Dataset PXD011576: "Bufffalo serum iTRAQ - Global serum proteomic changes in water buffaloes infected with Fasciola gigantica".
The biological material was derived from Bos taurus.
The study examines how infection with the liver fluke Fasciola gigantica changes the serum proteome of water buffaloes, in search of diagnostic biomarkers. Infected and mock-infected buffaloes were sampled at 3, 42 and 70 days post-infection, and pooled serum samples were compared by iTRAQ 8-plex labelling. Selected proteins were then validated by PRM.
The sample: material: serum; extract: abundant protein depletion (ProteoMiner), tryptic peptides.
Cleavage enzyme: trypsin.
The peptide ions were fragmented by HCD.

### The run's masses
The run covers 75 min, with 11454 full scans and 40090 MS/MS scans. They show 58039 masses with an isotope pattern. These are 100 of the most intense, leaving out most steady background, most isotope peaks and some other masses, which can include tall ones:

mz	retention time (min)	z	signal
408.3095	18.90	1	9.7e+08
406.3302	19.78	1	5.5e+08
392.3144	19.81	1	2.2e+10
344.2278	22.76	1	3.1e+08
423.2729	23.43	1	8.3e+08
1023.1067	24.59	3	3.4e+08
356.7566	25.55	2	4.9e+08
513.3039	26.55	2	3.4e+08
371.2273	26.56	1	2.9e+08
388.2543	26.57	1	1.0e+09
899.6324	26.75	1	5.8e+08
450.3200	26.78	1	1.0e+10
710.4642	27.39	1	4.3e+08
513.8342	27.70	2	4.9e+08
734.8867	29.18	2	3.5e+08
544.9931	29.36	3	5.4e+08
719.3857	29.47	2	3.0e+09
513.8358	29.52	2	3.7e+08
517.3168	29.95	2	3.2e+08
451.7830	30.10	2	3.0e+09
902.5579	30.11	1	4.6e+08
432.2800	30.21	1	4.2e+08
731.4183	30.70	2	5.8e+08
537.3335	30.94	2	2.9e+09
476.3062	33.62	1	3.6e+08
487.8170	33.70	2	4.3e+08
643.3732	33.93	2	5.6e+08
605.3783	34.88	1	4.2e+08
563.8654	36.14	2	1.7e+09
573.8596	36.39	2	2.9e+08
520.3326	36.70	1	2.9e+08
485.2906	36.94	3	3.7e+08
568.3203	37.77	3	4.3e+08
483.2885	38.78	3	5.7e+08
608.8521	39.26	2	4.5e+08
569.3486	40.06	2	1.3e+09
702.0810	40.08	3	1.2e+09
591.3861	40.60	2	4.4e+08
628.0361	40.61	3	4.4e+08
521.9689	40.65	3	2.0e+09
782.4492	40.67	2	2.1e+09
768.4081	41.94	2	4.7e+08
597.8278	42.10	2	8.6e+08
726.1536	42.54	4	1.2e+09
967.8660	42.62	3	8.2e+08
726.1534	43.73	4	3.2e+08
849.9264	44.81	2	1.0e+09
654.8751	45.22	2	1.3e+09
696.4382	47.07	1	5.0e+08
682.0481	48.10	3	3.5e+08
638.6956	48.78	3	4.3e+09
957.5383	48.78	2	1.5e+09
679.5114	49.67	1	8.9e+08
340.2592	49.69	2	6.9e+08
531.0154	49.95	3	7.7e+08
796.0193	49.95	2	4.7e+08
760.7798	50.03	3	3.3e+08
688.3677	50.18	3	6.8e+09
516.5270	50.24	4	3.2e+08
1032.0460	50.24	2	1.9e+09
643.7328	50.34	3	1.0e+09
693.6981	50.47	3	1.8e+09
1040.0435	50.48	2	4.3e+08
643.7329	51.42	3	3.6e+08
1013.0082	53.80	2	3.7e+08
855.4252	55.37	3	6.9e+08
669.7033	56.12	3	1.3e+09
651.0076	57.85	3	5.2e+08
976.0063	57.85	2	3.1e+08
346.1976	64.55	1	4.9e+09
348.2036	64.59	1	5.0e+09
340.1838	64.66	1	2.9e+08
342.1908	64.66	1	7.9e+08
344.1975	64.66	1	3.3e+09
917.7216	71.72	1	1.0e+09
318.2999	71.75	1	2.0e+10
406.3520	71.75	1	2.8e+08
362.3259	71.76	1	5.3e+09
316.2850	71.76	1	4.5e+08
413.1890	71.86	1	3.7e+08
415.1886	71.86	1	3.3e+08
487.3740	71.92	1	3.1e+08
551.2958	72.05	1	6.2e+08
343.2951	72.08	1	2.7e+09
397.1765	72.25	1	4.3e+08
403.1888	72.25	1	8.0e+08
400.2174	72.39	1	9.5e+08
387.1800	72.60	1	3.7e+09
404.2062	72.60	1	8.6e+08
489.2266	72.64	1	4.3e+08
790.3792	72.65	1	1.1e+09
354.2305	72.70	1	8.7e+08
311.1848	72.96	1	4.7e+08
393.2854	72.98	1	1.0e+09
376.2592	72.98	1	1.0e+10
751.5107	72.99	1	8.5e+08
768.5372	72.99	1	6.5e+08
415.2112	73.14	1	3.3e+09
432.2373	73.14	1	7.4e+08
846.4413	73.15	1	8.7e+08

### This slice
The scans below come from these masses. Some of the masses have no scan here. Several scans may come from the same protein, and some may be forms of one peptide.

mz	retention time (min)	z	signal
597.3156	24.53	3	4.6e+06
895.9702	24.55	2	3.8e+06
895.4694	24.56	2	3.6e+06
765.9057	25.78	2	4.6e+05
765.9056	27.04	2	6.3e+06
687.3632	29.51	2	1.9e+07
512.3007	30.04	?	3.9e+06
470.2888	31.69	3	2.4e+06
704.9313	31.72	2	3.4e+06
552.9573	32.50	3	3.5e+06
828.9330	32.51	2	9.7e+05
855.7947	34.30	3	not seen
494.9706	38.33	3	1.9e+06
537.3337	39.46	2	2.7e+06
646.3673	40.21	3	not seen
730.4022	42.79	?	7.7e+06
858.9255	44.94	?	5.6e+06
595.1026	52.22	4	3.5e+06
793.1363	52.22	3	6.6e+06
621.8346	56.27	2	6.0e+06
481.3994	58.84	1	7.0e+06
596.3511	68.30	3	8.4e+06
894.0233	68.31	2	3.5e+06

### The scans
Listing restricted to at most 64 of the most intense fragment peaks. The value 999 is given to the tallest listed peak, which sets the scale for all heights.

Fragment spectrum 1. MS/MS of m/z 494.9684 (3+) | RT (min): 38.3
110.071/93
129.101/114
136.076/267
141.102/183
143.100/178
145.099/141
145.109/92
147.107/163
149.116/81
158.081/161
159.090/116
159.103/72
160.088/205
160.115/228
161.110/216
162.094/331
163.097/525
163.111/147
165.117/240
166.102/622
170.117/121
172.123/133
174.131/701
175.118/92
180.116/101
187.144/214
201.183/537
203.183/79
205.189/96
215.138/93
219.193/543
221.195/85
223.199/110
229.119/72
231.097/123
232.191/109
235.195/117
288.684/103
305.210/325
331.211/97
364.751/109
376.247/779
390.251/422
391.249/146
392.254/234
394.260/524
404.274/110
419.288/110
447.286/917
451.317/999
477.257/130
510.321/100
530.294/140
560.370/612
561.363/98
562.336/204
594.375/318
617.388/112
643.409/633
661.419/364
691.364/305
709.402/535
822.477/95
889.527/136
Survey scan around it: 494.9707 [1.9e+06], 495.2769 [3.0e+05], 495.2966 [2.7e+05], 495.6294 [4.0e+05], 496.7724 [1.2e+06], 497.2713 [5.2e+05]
Interpretation: (itraq8)-AALTIDE(me)K(itraq8) (0.90)
Matched peaks:
451.317,y1
594.375,y2
709.402,y3
822.477,y4
376.247,b1
447.286,b2
560.370,b3
661.419,b4
889.527,b6
288.684,y2-H2O++
643.409,b4-H2O
419.288,a2
305.210,intact tag

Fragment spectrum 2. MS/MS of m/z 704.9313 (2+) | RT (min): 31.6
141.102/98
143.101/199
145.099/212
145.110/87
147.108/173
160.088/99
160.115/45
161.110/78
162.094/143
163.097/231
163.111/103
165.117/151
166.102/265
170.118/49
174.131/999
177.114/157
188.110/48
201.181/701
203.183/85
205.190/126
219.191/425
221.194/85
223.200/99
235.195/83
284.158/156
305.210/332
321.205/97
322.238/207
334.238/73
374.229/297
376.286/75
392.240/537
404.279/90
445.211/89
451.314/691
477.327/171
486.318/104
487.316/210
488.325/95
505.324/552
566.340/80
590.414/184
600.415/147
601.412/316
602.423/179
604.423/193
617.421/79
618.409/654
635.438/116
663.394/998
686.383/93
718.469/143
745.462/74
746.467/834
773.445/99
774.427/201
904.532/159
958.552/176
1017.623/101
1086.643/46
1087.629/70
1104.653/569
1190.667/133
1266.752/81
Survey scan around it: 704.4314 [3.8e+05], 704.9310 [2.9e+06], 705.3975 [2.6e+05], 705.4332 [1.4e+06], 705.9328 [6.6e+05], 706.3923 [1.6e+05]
Interpretation: (itraq8)-SLLQPN(deam)K(itraq8) (0.99)
Matched peaks:
451.314,y1
566.340,y2
663.394,y3
904.532,y5
1017.623,y6
392.240,b1
505.324,b2
618.409,b3
746.467,b4
958.552,b6
773.445,y4-H2O
774.427,y4-NH3
487.316,b2-H2O
477.327,a2
590.414,a3
718.469,a4
305.210,intact tag

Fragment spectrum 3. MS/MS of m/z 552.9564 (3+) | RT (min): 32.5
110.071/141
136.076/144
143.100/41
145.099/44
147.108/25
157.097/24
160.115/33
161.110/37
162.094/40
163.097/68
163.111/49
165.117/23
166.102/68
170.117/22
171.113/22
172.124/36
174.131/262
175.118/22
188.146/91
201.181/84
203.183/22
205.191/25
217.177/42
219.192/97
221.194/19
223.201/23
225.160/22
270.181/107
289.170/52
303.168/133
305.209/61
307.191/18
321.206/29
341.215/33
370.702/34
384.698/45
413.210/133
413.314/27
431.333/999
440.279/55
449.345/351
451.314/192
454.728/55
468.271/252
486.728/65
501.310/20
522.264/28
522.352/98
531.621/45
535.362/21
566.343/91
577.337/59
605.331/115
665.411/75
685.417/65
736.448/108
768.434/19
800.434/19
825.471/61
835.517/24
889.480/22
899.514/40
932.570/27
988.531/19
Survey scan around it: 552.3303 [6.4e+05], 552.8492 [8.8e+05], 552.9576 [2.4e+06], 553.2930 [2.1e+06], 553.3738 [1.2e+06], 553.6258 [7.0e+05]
Interpretation: (itraq8)-YHYGM(ox)YAK(itraq8) (0.99)
Matched peaks:
451.314,y1
522.352,y2
685.417,y3
889.480,y5
468.271,b1
605.331,b2
303.168,b2++
384.698,b3++
413.210,b4++
486.728,b5++
825.471,y5-CH4SO
988.531,y6-CH4SO
440.279,a1
577.337,a2
531.621,prec-CH4SO+++
110.071,imm(H)
136.076,imm(Y)
305.209,intact tag

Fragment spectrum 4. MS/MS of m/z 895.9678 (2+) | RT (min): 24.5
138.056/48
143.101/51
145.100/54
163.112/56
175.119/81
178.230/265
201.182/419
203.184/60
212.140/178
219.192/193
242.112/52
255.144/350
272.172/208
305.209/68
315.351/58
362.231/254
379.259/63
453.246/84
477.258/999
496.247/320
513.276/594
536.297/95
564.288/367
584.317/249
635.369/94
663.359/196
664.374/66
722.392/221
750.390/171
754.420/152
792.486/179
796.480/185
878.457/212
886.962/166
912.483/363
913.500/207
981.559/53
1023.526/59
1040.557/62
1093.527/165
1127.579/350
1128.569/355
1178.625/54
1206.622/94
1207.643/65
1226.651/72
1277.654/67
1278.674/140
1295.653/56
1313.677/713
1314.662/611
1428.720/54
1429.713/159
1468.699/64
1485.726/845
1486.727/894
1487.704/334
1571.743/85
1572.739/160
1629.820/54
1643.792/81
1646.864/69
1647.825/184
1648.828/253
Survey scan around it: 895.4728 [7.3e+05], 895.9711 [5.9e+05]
Interpretation: (itraq8)-GDSVSQGTGLAPGSPR via the M+1 peak (0.99)
Matched peaks:
175.119,y1
272.172,y2
513.276,y5
584.317,y6
754.420,y8
912.483,y10
1040.557,y11
1127.579,y12
1226.651,y13
1313.677,y14
1428.720,y15
362.231,b1
477.258,b2
564.288,b3
663.359,b4
750.390,b5
878.457,b6
1093.527,b9
1206.622,b10
1277.654,b11
255.144,y2-NH3
496.247,y5-NH3
1023.526,y11-NH3
1295.653,y14-H2O
536.297,a3
635.369,a4
722.392,a5
1178.625,a10
886.962,prec-NH3++
242.112,int. PGS
305.209,intact tag
1429.713,y15 13C

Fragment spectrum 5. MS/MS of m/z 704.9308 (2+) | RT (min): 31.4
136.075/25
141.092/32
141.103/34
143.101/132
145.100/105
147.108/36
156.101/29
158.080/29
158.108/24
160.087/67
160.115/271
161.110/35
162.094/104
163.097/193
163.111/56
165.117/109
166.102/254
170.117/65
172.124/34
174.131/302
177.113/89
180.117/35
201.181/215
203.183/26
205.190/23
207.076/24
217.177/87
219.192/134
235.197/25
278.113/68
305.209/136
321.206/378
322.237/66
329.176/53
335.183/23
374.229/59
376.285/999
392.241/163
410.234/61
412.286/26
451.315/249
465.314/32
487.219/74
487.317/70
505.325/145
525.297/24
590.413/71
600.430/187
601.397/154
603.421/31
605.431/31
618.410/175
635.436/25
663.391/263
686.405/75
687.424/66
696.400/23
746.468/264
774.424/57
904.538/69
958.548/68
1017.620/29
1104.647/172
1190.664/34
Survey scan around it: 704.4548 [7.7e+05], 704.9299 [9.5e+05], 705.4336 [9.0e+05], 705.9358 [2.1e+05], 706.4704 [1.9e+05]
The same precursor as scan 2 and at about the same time. The peaks in common include that scan's b2, b3, b4, b6, y1, y3, y5 and y6.
Interpretation: (itraq8)-SLLQPN(deam)K(itraq8) (0.95)
Matched peaks:
451.315,y1
663.391,y3
904.538,y5
1017.620,y6
392.241,b1
505.325,b2
618.410,b3
746.468,b4
958.548,b6
774.424,y4-NH3
487.317,b2-H2O
590.413,a3
305.209,intact tag

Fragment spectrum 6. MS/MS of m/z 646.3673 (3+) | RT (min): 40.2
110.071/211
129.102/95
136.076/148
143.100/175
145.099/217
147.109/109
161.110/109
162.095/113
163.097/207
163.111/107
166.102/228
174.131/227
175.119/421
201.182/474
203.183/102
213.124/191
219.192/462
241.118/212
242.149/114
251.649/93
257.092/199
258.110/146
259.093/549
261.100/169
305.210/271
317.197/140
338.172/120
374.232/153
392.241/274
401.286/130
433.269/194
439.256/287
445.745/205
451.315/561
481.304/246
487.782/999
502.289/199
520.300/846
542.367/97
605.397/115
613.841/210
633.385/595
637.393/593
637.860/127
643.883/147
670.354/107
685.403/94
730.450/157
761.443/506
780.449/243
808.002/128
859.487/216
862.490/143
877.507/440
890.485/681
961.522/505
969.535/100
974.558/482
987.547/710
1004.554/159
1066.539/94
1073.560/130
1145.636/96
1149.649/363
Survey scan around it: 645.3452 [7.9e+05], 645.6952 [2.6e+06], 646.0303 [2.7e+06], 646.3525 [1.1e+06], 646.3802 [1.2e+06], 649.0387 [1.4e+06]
Interpretation: (itraq8)-SQLQEAPLEWK(itraq8) (0.99)
Matched peaks:
451.315,y1
637.393,y2
392.241,b1
520.300,b2
633.385,b3
761.443,b4
890.485,b5
961.522,b6
862.490,y4-NH3
502.289,b2-H2O
305.210,intact tag

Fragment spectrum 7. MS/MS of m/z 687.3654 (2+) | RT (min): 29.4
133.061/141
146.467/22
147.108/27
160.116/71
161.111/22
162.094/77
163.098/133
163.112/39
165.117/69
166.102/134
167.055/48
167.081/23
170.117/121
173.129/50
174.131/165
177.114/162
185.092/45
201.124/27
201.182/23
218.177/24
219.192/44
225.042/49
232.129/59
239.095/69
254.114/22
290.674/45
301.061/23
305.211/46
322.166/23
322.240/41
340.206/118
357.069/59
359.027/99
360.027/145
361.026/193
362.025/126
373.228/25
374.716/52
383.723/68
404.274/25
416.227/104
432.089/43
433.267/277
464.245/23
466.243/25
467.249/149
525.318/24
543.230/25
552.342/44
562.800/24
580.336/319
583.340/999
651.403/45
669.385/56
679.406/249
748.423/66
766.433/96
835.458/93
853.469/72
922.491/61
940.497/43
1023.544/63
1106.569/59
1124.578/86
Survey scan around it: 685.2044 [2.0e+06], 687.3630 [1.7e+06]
Interpretation: (itraq8)-QFVSSSTTVN (0.99)
Matched peaks:
133.061,y1
232.129,y2
433.267,b1
580.336,b2
679.406,b3
766.433,b4
853.469,b5
940.497,b6
748.423,b4-H2O
835.458,b5-H2O
922.491,b6-H2O
1023.544,b7-H2O
1124.578,b8-H2O
552.342,a2
651.403,a3
305.211,intact tag

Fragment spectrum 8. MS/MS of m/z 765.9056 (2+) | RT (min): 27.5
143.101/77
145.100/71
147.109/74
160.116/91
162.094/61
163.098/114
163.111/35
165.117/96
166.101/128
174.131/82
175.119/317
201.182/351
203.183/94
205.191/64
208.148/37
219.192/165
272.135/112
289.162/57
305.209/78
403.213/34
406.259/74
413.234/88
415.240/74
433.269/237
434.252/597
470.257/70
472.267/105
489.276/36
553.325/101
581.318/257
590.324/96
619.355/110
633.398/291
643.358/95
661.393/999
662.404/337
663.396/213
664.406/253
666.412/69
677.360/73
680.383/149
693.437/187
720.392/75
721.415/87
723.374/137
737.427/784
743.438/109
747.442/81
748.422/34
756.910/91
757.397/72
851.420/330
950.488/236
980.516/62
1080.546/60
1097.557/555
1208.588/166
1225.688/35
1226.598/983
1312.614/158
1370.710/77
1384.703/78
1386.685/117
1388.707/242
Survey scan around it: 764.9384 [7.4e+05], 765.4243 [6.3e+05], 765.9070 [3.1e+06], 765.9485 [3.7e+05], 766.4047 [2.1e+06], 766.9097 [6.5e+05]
Interpretation: (itraq8)-Q(deam)FVSSSTTVNR (0.99)
Matched peaks:
175.119,y1
289.162,y2
489.276,y4
590.324,y5
677.360,y6
851.420,y8
950.488,y9
1097.557,y10
434.252,b1
581.318,b2
680.383,b3
272.135,y2-NH3
406.259,a1
553.325,a2
756.910,prec-H2O++
757.397,prec-NH3++

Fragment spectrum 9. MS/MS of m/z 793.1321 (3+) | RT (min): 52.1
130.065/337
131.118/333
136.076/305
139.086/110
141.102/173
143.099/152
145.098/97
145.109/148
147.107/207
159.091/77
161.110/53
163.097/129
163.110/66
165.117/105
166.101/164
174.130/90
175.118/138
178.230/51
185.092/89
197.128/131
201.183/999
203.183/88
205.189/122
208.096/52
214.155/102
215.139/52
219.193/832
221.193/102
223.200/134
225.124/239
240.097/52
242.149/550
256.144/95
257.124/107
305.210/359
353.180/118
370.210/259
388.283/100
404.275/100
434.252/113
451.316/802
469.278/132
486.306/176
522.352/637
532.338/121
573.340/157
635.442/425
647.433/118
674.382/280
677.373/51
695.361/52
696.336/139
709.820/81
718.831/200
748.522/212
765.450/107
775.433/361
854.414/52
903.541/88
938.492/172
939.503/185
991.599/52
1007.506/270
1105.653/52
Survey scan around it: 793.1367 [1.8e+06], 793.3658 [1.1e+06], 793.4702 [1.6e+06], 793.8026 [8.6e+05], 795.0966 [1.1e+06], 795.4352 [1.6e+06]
Interpretation: LQQLEDK(itraq8)LNNELLAK(itraq8) (0.99)
Matched peaks:
451.316,y1
522.352,y2
635.442,y3
748.522,y4
991.599,y6
1105.653,y7
242.149,b2
370.210,b3
225.124,b2-NH3
353.180,b3-NH3
214.155,a2
677.373,int. EDK(itraq8)
305.210,intact tag

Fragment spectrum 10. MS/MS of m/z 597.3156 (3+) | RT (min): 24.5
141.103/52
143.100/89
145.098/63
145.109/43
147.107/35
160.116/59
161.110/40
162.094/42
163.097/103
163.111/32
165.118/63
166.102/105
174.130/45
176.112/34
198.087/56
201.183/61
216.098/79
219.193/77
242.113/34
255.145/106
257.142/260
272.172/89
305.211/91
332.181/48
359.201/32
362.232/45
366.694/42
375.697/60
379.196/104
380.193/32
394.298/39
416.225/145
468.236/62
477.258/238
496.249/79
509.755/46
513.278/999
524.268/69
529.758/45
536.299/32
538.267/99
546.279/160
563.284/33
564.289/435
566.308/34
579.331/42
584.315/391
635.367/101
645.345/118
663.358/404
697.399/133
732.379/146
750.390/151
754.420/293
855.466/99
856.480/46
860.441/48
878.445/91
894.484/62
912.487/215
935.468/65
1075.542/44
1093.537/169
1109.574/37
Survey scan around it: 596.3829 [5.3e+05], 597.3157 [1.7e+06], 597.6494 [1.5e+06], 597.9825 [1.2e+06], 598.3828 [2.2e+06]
Interpretation: (itraq8)-GDSVSQGTGLAPGSPR (0.99)
Matched peaks:
272.172,y2
359.201,y3
416.225,y4
513.278,y5
257.142,y5++
584.315,y6
697.399,y7
754.420,y8
855.466,y9
912.487,y10
362.232,b1
477.258,b2
564.289,b3
663.358,b4
750.390,b5
878.445,b6
935.468,b7
1093.537,b9
255.145,y2-NH3
496.249,y5-NH3
566.308,y6-H2O
894.484,y10-H2O
1109.574,y12-H2O
546.279,b3-H2O
645.345,b4-H2O
732.379,b5-H2O
860.441,b6-H2O
1075.542,b9-H2O
536.299,a3
635.367,a4
198.087,int. SQ-H2O
216.098,int. SQ
242.113,int. PGS
305.211,intact tag

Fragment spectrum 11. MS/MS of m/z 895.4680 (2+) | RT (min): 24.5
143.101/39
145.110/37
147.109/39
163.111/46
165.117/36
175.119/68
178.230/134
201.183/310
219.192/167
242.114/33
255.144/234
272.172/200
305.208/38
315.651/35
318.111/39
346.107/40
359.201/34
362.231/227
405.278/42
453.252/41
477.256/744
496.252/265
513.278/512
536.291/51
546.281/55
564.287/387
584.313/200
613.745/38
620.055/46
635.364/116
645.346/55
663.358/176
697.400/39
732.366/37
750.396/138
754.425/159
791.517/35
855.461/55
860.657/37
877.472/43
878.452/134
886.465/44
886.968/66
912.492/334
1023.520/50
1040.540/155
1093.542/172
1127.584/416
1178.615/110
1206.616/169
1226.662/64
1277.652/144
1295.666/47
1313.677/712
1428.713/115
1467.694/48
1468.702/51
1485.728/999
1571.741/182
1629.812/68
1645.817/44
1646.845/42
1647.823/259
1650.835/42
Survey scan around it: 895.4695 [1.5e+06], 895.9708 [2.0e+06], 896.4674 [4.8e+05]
The same neutral mass as scan 10, in a different charge state and at about the same time. Recurring here: scan 10's y2, y3, y5, y6, y7, y8, y9 and y10.
Interpretation: (itraq8)-GDSVSQGTGLAPGSPR (0.99)
Matched peaks:
175.119,y1
272.172,y2
359.201,y3
513.278,y5
584.313,y6
697.400,y7
754.425,y8
855.461,y9
912.492,y10
1040.540,y11
1127.584,y12
1226.662,y13
1313.677,y14
1428.713,y15
362.231,b1
477.256,b2
564.287,b3
663.358,b4
750.396,b5
878.452,b6
1093.542,b9
1206.616,b10
1277.652,b11
255.144,y2-NH3
496.252,y5-NH3
1023.520,y11-NH3
1295.666,y14-H2O
546.281,b3-H2O
645.346,b4-H2O
536.291,a3
635.364,a4
886.465,prec-H2O++
886.968,prec-NH3++
242.114,int. PGS

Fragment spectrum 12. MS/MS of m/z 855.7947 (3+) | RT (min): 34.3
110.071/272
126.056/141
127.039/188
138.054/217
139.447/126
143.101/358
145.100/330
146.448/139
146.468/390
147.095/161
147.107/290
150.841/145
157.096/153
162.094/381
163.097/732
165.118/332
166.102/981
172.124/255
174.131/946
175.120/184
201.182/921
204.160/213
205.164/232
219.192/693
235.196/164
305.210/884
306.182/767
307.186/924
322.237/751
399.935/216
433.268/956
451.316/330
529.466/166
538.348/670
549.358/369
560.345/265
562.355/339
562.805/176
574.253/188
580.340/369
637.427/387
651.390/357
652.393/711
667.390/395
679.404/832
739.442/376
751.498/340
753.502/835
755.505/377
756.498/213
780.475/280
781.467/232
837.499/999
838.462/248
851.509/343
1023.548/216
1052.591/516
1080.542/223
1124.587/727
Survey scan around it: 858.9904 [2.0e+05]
Interpretation: (itraq8)-QFVSSSTTVN(deam)RGGSAIESK(itraq8) via the M+1 peak (0.75) / (itraq8)-QFVSSSTTVNRGGSAIESK(itraq8) via the M+2 peak (0.10)
Either deamidation, or the instrument picked a heavier isotope.
Matched peaks, taking the likeliest candidate:
451.316,y1
538.348,y2
667.390,y3
780.475,y4
851.509,y5
1052.591,y8
433.268,b1
580.340,b2
679.404,b3
1023.548,b7-H2O
1124.587,b8-H2O
305.210,intact tag

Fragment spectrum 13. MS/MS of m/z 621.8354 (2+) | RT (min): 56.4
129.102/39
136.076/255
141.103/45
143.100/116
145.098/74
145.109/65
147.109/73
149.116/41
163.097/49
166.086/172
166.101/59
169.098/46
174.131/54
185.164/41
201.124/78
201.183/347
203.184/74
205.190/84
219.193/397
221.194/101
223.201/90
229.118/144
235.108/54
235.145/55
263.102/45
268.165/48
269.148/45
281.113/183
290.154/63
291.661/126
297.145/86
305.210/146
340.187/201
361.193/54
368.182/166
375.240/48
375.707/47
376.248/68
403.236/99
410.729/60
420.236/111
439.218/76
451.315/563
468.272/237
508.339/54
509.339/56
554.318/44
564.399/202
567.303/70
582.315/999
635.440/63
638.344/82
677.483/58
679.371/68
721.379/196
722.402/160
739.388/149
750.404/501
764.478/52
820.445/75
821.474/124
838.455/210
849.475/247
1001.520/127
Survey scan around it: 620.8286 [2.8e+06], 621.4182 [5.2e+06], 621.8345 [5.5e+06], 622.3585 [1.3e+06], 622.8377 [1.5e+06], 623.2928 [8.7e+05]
Interpretation: (itraq8)-YNPAVIDF (0.99)
Matched peaks:
166.086,y1
281.113,y2
468.272,b1
582.315,b2
679.371,b3
750.404,b4
849.475,b5
263.102,y2-H2O
554.318,a2
821.474,a5
268.165,int. PAV
136.076,imm(Y)
305.210,intact tag

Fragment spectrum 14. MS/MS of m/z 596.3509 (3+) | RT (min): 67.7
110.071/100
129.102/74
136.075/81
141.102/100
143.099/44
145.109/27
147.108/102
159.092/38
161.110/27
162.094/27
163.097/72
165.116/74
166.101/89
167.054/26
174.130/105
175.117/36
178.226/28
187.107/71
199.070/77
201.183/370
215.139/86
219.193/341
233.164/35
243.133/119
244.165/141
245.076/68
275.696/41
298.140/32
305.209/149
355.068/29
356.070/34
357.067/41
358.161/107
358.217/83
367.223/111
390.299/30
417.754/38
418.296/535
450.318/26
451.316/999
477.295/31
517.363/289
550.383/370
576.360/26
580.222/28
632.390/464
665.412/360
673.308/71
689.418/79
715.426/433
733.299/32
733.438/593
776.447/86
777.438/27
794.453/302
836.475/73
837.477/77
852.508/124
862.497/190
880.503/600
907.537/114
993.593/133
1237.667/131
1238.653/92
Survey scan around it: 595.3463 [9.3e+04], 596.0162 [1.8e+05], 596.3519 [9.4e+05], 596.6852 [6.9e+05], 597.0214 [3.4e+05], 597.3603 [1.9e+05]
Interpretation: (itraq8)-LVDTFLEDVK(itraq8) (0.99)
Matched peaks:
451.316,y1
550.383,y2
275.696,y2++
665.412,y3
794.453,y4
907.537,y5
418.296,b1
517.363,b2
632.390,b3
733.438,b4
880.503,b5
993.593,b6
1237.667,b8
776.447,y4-H2O
715.426,b4-H2O
862.497,b5-H2O
390.299,a1
852.508,a5
215.139,int. LE-CO
243.133,int. LE
245.076,int. ED
358.161,int. LED

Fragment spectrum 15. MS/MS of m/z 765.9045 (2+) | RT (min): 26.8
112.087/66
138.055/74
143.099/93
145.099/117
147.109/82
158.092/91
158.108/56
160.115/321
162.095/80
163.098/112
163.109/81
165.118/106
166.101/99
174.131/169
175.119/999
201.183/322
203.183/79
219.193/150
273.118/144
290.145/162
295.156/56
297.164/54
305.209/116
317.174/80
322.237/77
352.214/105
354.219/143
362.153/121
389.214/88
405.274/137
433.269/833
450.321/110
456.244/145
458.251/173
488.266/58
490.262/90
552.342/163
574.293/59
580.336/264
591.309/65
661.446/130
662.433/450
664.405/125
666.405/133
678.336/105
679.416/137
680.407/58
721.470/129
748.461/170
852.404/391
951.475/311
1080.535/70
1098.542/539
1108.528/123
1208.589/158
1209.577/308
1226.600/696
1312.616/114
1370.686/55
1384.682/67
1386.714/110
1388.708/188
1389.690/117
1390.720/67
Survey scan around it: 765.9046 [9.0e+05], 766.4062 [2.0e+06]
Compared with scan 7, the neutral mass is about 157.08 Da heavier. The peaks in common include scan 7's b1 and b2. Moved by the same mass: that scan's y1 to 290.145 (y2 here), y2 to 389.214 (y3 here).
Interpretation: (itraq8)-QFVSSSTTVN(deam)R (0.99)
Matched peaks:
175.119,y1
290.145,y2
389.214,y3
490.262,y4
591.309,y5
678.336,y6
852.404,y8
951.475,y9
1098.542,y10
433.269,b1
580.336,b2
158.092,y1-NH3
273.118,y2-NH3
1080.535,y10-H2O
405.274,a1
552.342,a2
112.087,imm(R-NH3)

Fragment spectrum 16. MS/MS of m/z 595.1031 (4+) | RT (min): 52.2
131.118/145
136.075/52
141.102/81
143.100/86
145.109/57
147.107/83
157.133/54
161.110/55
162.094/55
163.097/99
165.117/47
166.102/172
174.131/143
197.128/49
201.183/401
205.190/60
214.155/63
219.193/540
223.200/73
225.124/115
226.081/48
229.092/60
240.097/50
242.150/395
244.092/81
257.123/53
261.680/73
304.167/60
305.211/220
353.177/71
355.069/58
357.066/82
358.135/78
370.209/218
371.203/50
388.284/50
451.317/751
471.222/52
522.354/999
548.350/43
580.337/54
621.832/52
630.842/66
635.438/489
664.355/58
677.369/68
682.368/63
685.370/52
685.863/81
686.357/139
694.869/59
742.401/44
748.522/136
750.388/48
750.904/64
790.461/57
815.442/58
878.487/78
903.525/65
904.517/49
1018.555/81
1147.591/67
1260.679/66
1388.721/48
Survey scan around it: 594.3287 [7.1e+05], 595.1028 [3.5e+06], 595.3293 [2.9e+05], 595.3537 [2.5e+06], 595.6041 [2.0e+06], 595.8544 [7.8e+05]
The same neutral mass as scan 9, at another charge and at about the same time. Recurring here: scan 9's b2, b3, y1, y2, y3 and y4.
Interpretation: LQQLEDK(itraq8)LNNELLAK(itraq8) (0.99)
Matched peaks:
451.317,y1
522.354,y2
261.680,y2++
635.438,y3
748.522,y4
242.150,b2
370.209,b3
580.337,b7++
815.442,b11++
225.124,b2-NH3
353.177,b3-NH3
742.401,b10-NH3++
214.155,a2
226.081,int. NE-H2O
229.092,int. NN
244.092,int. NE
257.123,int. QQ
358.135,int. NNE
471.222,int. LNNE
790.461,int. LEDK(itraq8)
305.211,intact tag

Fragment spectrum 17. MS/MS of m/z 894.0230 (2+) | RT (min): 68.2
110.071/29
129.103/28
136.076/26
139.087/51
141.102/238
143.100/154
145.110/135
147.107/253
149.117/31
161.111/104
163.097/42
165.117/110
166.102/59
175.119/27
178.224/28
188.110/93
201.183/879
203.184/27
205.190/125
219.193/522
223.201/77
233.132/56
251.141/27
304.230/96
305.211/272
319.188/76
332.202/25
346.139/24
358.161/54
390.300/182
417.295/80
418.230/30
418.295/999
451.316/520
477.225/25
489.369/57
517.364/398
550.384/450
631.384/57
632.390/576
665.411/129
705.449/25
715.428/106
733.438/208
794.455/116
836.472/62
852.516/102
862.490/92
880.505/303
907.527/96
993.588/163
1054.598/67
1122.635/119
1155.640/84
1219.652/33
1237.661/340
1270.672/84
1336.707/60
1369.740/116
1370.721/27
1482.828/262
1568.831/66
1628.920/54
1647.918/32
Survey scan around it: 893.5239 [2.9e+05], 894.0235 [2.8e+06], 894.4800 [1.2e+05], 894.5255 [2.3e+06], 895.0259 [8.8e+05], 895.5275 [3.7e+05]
Same neutral mass as scan 14, at another charge and at about the same time. The peaks in common include that scan's b5, b6, b8, y1, y2, y3, y4 and y5.
Interpretation: (itraq8)-LVDTFLEDVK(itraq8) (0.99)
Matched peaks:
451.316,y1
550.384,y2
665.411,y3
794.455,y4
907.527,y5
1054.598,y6
1155.640,y7
1270.672,y8
1369.740,y9
418.295,b1
517.364,b2
632.390,b3
733.438,b4
880.505,b5
993.588,b6
1122.635,b7
1237.661,b8
715.428,b4-H2O
862.490,b5-H2O
1219.652,b8-H2O
390.300,a1
489.369,a2
852.516,a5
358.161,int. LED
305.211,intact tag

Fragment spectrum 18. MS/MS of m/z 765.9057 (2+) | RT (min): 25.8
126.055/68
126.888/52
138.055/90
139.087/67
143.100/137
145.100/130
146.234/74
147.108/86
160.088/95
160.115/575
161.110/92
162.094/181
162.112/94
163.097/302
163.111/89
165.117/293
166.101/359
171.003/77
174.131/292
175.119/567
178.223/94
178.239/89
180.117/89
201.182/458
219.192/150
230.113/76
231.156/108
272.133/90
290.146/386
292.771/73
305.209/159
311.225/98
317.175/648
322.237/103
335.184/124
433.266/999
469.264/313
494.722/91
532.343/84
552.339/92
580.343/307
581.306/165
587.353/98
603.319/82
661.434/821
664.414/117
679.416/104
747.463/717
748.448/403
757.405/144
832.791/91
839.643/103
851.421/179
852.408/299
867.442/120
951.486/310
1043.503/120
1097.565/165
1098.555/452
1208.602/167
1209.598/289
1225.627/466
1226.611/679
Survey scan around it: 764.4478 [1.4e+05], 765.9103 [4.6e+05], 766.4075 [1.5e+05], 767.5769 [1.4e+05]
The same precursor as scan 15. Recurring here: that scan's b1, b2, y1, y2, y8, y9 and y10.
Interpretation: (itraq8)-QFVSSSTTVN(deam)R (0.95)
Matched peaks:
175.119,y1
290.146,y2
852.408,y8
951.486,y9
1098.555,y10
433.266,b1
580.343,b2
679.416,b3
552.339,a2
757.405,prec-NH3++

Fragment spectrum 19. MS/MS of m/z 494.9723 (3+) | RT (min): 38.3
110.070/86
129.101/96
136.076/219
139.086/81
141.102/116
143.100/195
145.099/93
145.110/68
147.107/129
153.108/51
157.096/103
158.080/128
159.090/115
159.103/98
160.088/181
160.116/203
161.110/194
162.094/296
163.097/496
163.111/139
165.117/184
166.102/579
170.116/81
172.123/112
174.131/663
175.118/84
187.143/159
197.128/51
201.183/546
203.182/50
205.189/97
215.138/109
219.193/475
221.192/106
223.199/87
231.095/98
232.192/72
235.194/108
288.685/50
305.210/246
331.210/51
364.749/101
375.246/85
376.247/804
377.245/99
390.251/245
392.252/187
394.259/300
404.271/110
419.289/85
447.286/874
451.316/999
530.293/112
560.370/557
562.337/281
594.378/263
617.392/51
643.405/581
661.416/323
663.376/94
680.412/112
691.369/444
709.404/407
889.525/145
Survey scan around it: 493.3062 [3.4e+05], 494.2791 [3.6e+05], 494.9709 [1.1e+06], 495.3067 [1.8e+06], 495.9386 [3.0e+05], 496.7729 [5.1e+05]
The same precursor as scan 1 and at about the same time. Recurring here: that scan's b1, b2, b3, b4, b6, y1, y2 and y3.
Interpretation: (itraq8)-AALTIDE(me)K(itraq8) (0.90)
Matched peaks:
451.316,y1
594.378,y2
709.404,y3
376.247,b1
447.286,b2
560.370,b3
661.416,b4
889.525,b6
288.685,y2-H2O++
643.405,b4-H2O
419.289,a2
305.210,intact tag

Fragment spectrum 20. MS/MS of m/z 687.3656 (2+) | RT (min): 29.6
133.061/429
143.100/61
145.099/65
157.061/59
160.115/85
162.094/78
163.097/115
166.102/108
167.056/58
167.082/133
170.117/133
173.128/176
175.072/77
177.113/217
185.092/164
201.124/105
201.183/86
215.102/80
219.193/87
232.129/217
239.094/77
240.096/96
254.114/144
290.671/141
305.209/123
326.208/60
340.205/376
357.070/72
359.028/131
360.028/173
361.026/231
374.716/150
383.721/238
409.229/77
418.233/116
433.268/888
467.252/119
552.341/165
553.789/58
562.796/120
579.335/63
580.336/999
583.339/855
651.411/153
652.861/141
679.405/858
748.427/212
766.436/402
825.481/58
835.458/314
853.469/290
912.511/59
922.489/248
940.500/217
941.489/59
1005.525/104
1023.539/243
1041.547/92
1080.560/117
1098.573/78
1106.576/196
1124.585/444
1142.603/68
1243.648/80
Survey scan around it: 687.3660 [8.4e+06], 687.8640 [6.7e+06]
The same precursor as scan 7 and at about the same time. Recurring here: that scan's b1, b2, b3, b4, b5, b6, y1 and y2.
Interpretation: (itraq8)-QFVSSSTTVN (0.99)
Matched peaks:
133.061,y1
232.129,y2
433.268,b1
580.336,b2
679.405,b3
766.436,b4
853.469,b5
940.500,b6
1041.547,b7
1142.603,b8
215.102,y2-NH3
748.427,b4-H2O
835.458,b5-H2O
922.489,b6-H2O
1023.539,b7-H2O
1124.585,b8-H2O
552.341,a2
651.411,a3
912.511,a6
157.061,int. SS-H2O
173.128,int. TV-CO
175.072,int. SS
201.124,int. TV
305.209,intact tag

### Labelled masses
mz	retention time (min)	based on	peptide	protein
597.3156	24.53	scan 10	(itraq8)-GDSVSQGTGLAPGSPR	FGA
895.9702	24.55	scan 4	(itraq8)-GDSVSQGTGLAPGSPR via the M+1 peak	FGA
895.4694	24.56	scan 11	(itraq8)-GDSVSQGTGLAPGSPR	FGA
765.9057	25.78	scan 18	(itraq8)-QFVSSSTTVN(deam)R	FGA
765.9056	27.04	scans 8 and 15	(itraq8)-QFVSSSTTVN(deam)R	FGA
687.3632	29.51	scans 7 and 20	(itraq8)-QFVSSSTTVN	FGA
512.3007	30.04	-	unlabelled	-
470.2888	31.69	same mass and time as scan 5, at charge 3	(itraq8)-SLLQPN(deam)K(itraq8)	C8A
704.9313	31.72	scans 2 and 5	(itraq8)-SLLQPN(deam)K(itraq8)	C8A
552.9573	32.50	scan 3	(itraq8)-YHYGM(ox)YAK(itraq8)	C8A
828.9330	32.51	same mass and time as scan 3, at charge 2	(itraq8)-YHYGM(ox)YAK(itraq8)	C8A
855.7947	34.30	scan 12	(itraq8)-QFVSSSTTVN(deam)RGGSAIESK(itraq8) via the M+1 peak (uncertain)	FGA
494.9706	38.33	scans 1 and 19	(itraq8)-AALTIDE(me)K(itraq8)	SERPINA1
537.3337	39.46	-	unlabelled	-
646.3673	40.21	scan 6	(itraq8)-SQLQEAPLEWK(itraq8)	FGA
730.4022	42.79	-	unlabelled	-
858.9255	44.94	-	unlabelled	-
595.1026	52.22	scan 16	LQQLEDK(itraq8)LNNELLAK(itraq8)	SERPINA1
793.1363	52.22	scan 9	LQQLEDK(itraq8)LNNELLAK(itraq8)	SERPINA1
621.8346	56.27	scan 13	(itraq8)-YNPAVIDF	C8A
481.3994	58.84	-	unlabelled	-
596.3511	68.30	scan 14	(itraq8)-LVDTFLEDVK(itraq8)	SERPINA1
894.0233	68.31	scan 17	(itraq8)-LVDTFLEDVK(itraq8)	SERPINA1

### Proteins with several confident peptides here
- Scans 1, 9, 14, 16, 17 and 19: 3 peptides of Alpha-1-antiproteinase (SERPINA1, P34955, Bos taurus). These scans cover residues 148-157, 282-296 and 358-365 of its 416 residues.
- Scans 2, 3, 5 and 13: 3 peptides of Complement component 8, alpha polypeptide (C8A, Q2KIH5, Bos taurus). These scans cover residues 65-71, 328-335 and 457-464 of its 589 residues.
- Scans 4, 6, 7, 8, 10, 11, 12, 15, 18 and 20: 5 peptides of Fibrinogen alpha chain (FGA, P02672, Bos taurus). These scans cover residues 242-252, 275-290 and 550-568 of its 615 residues.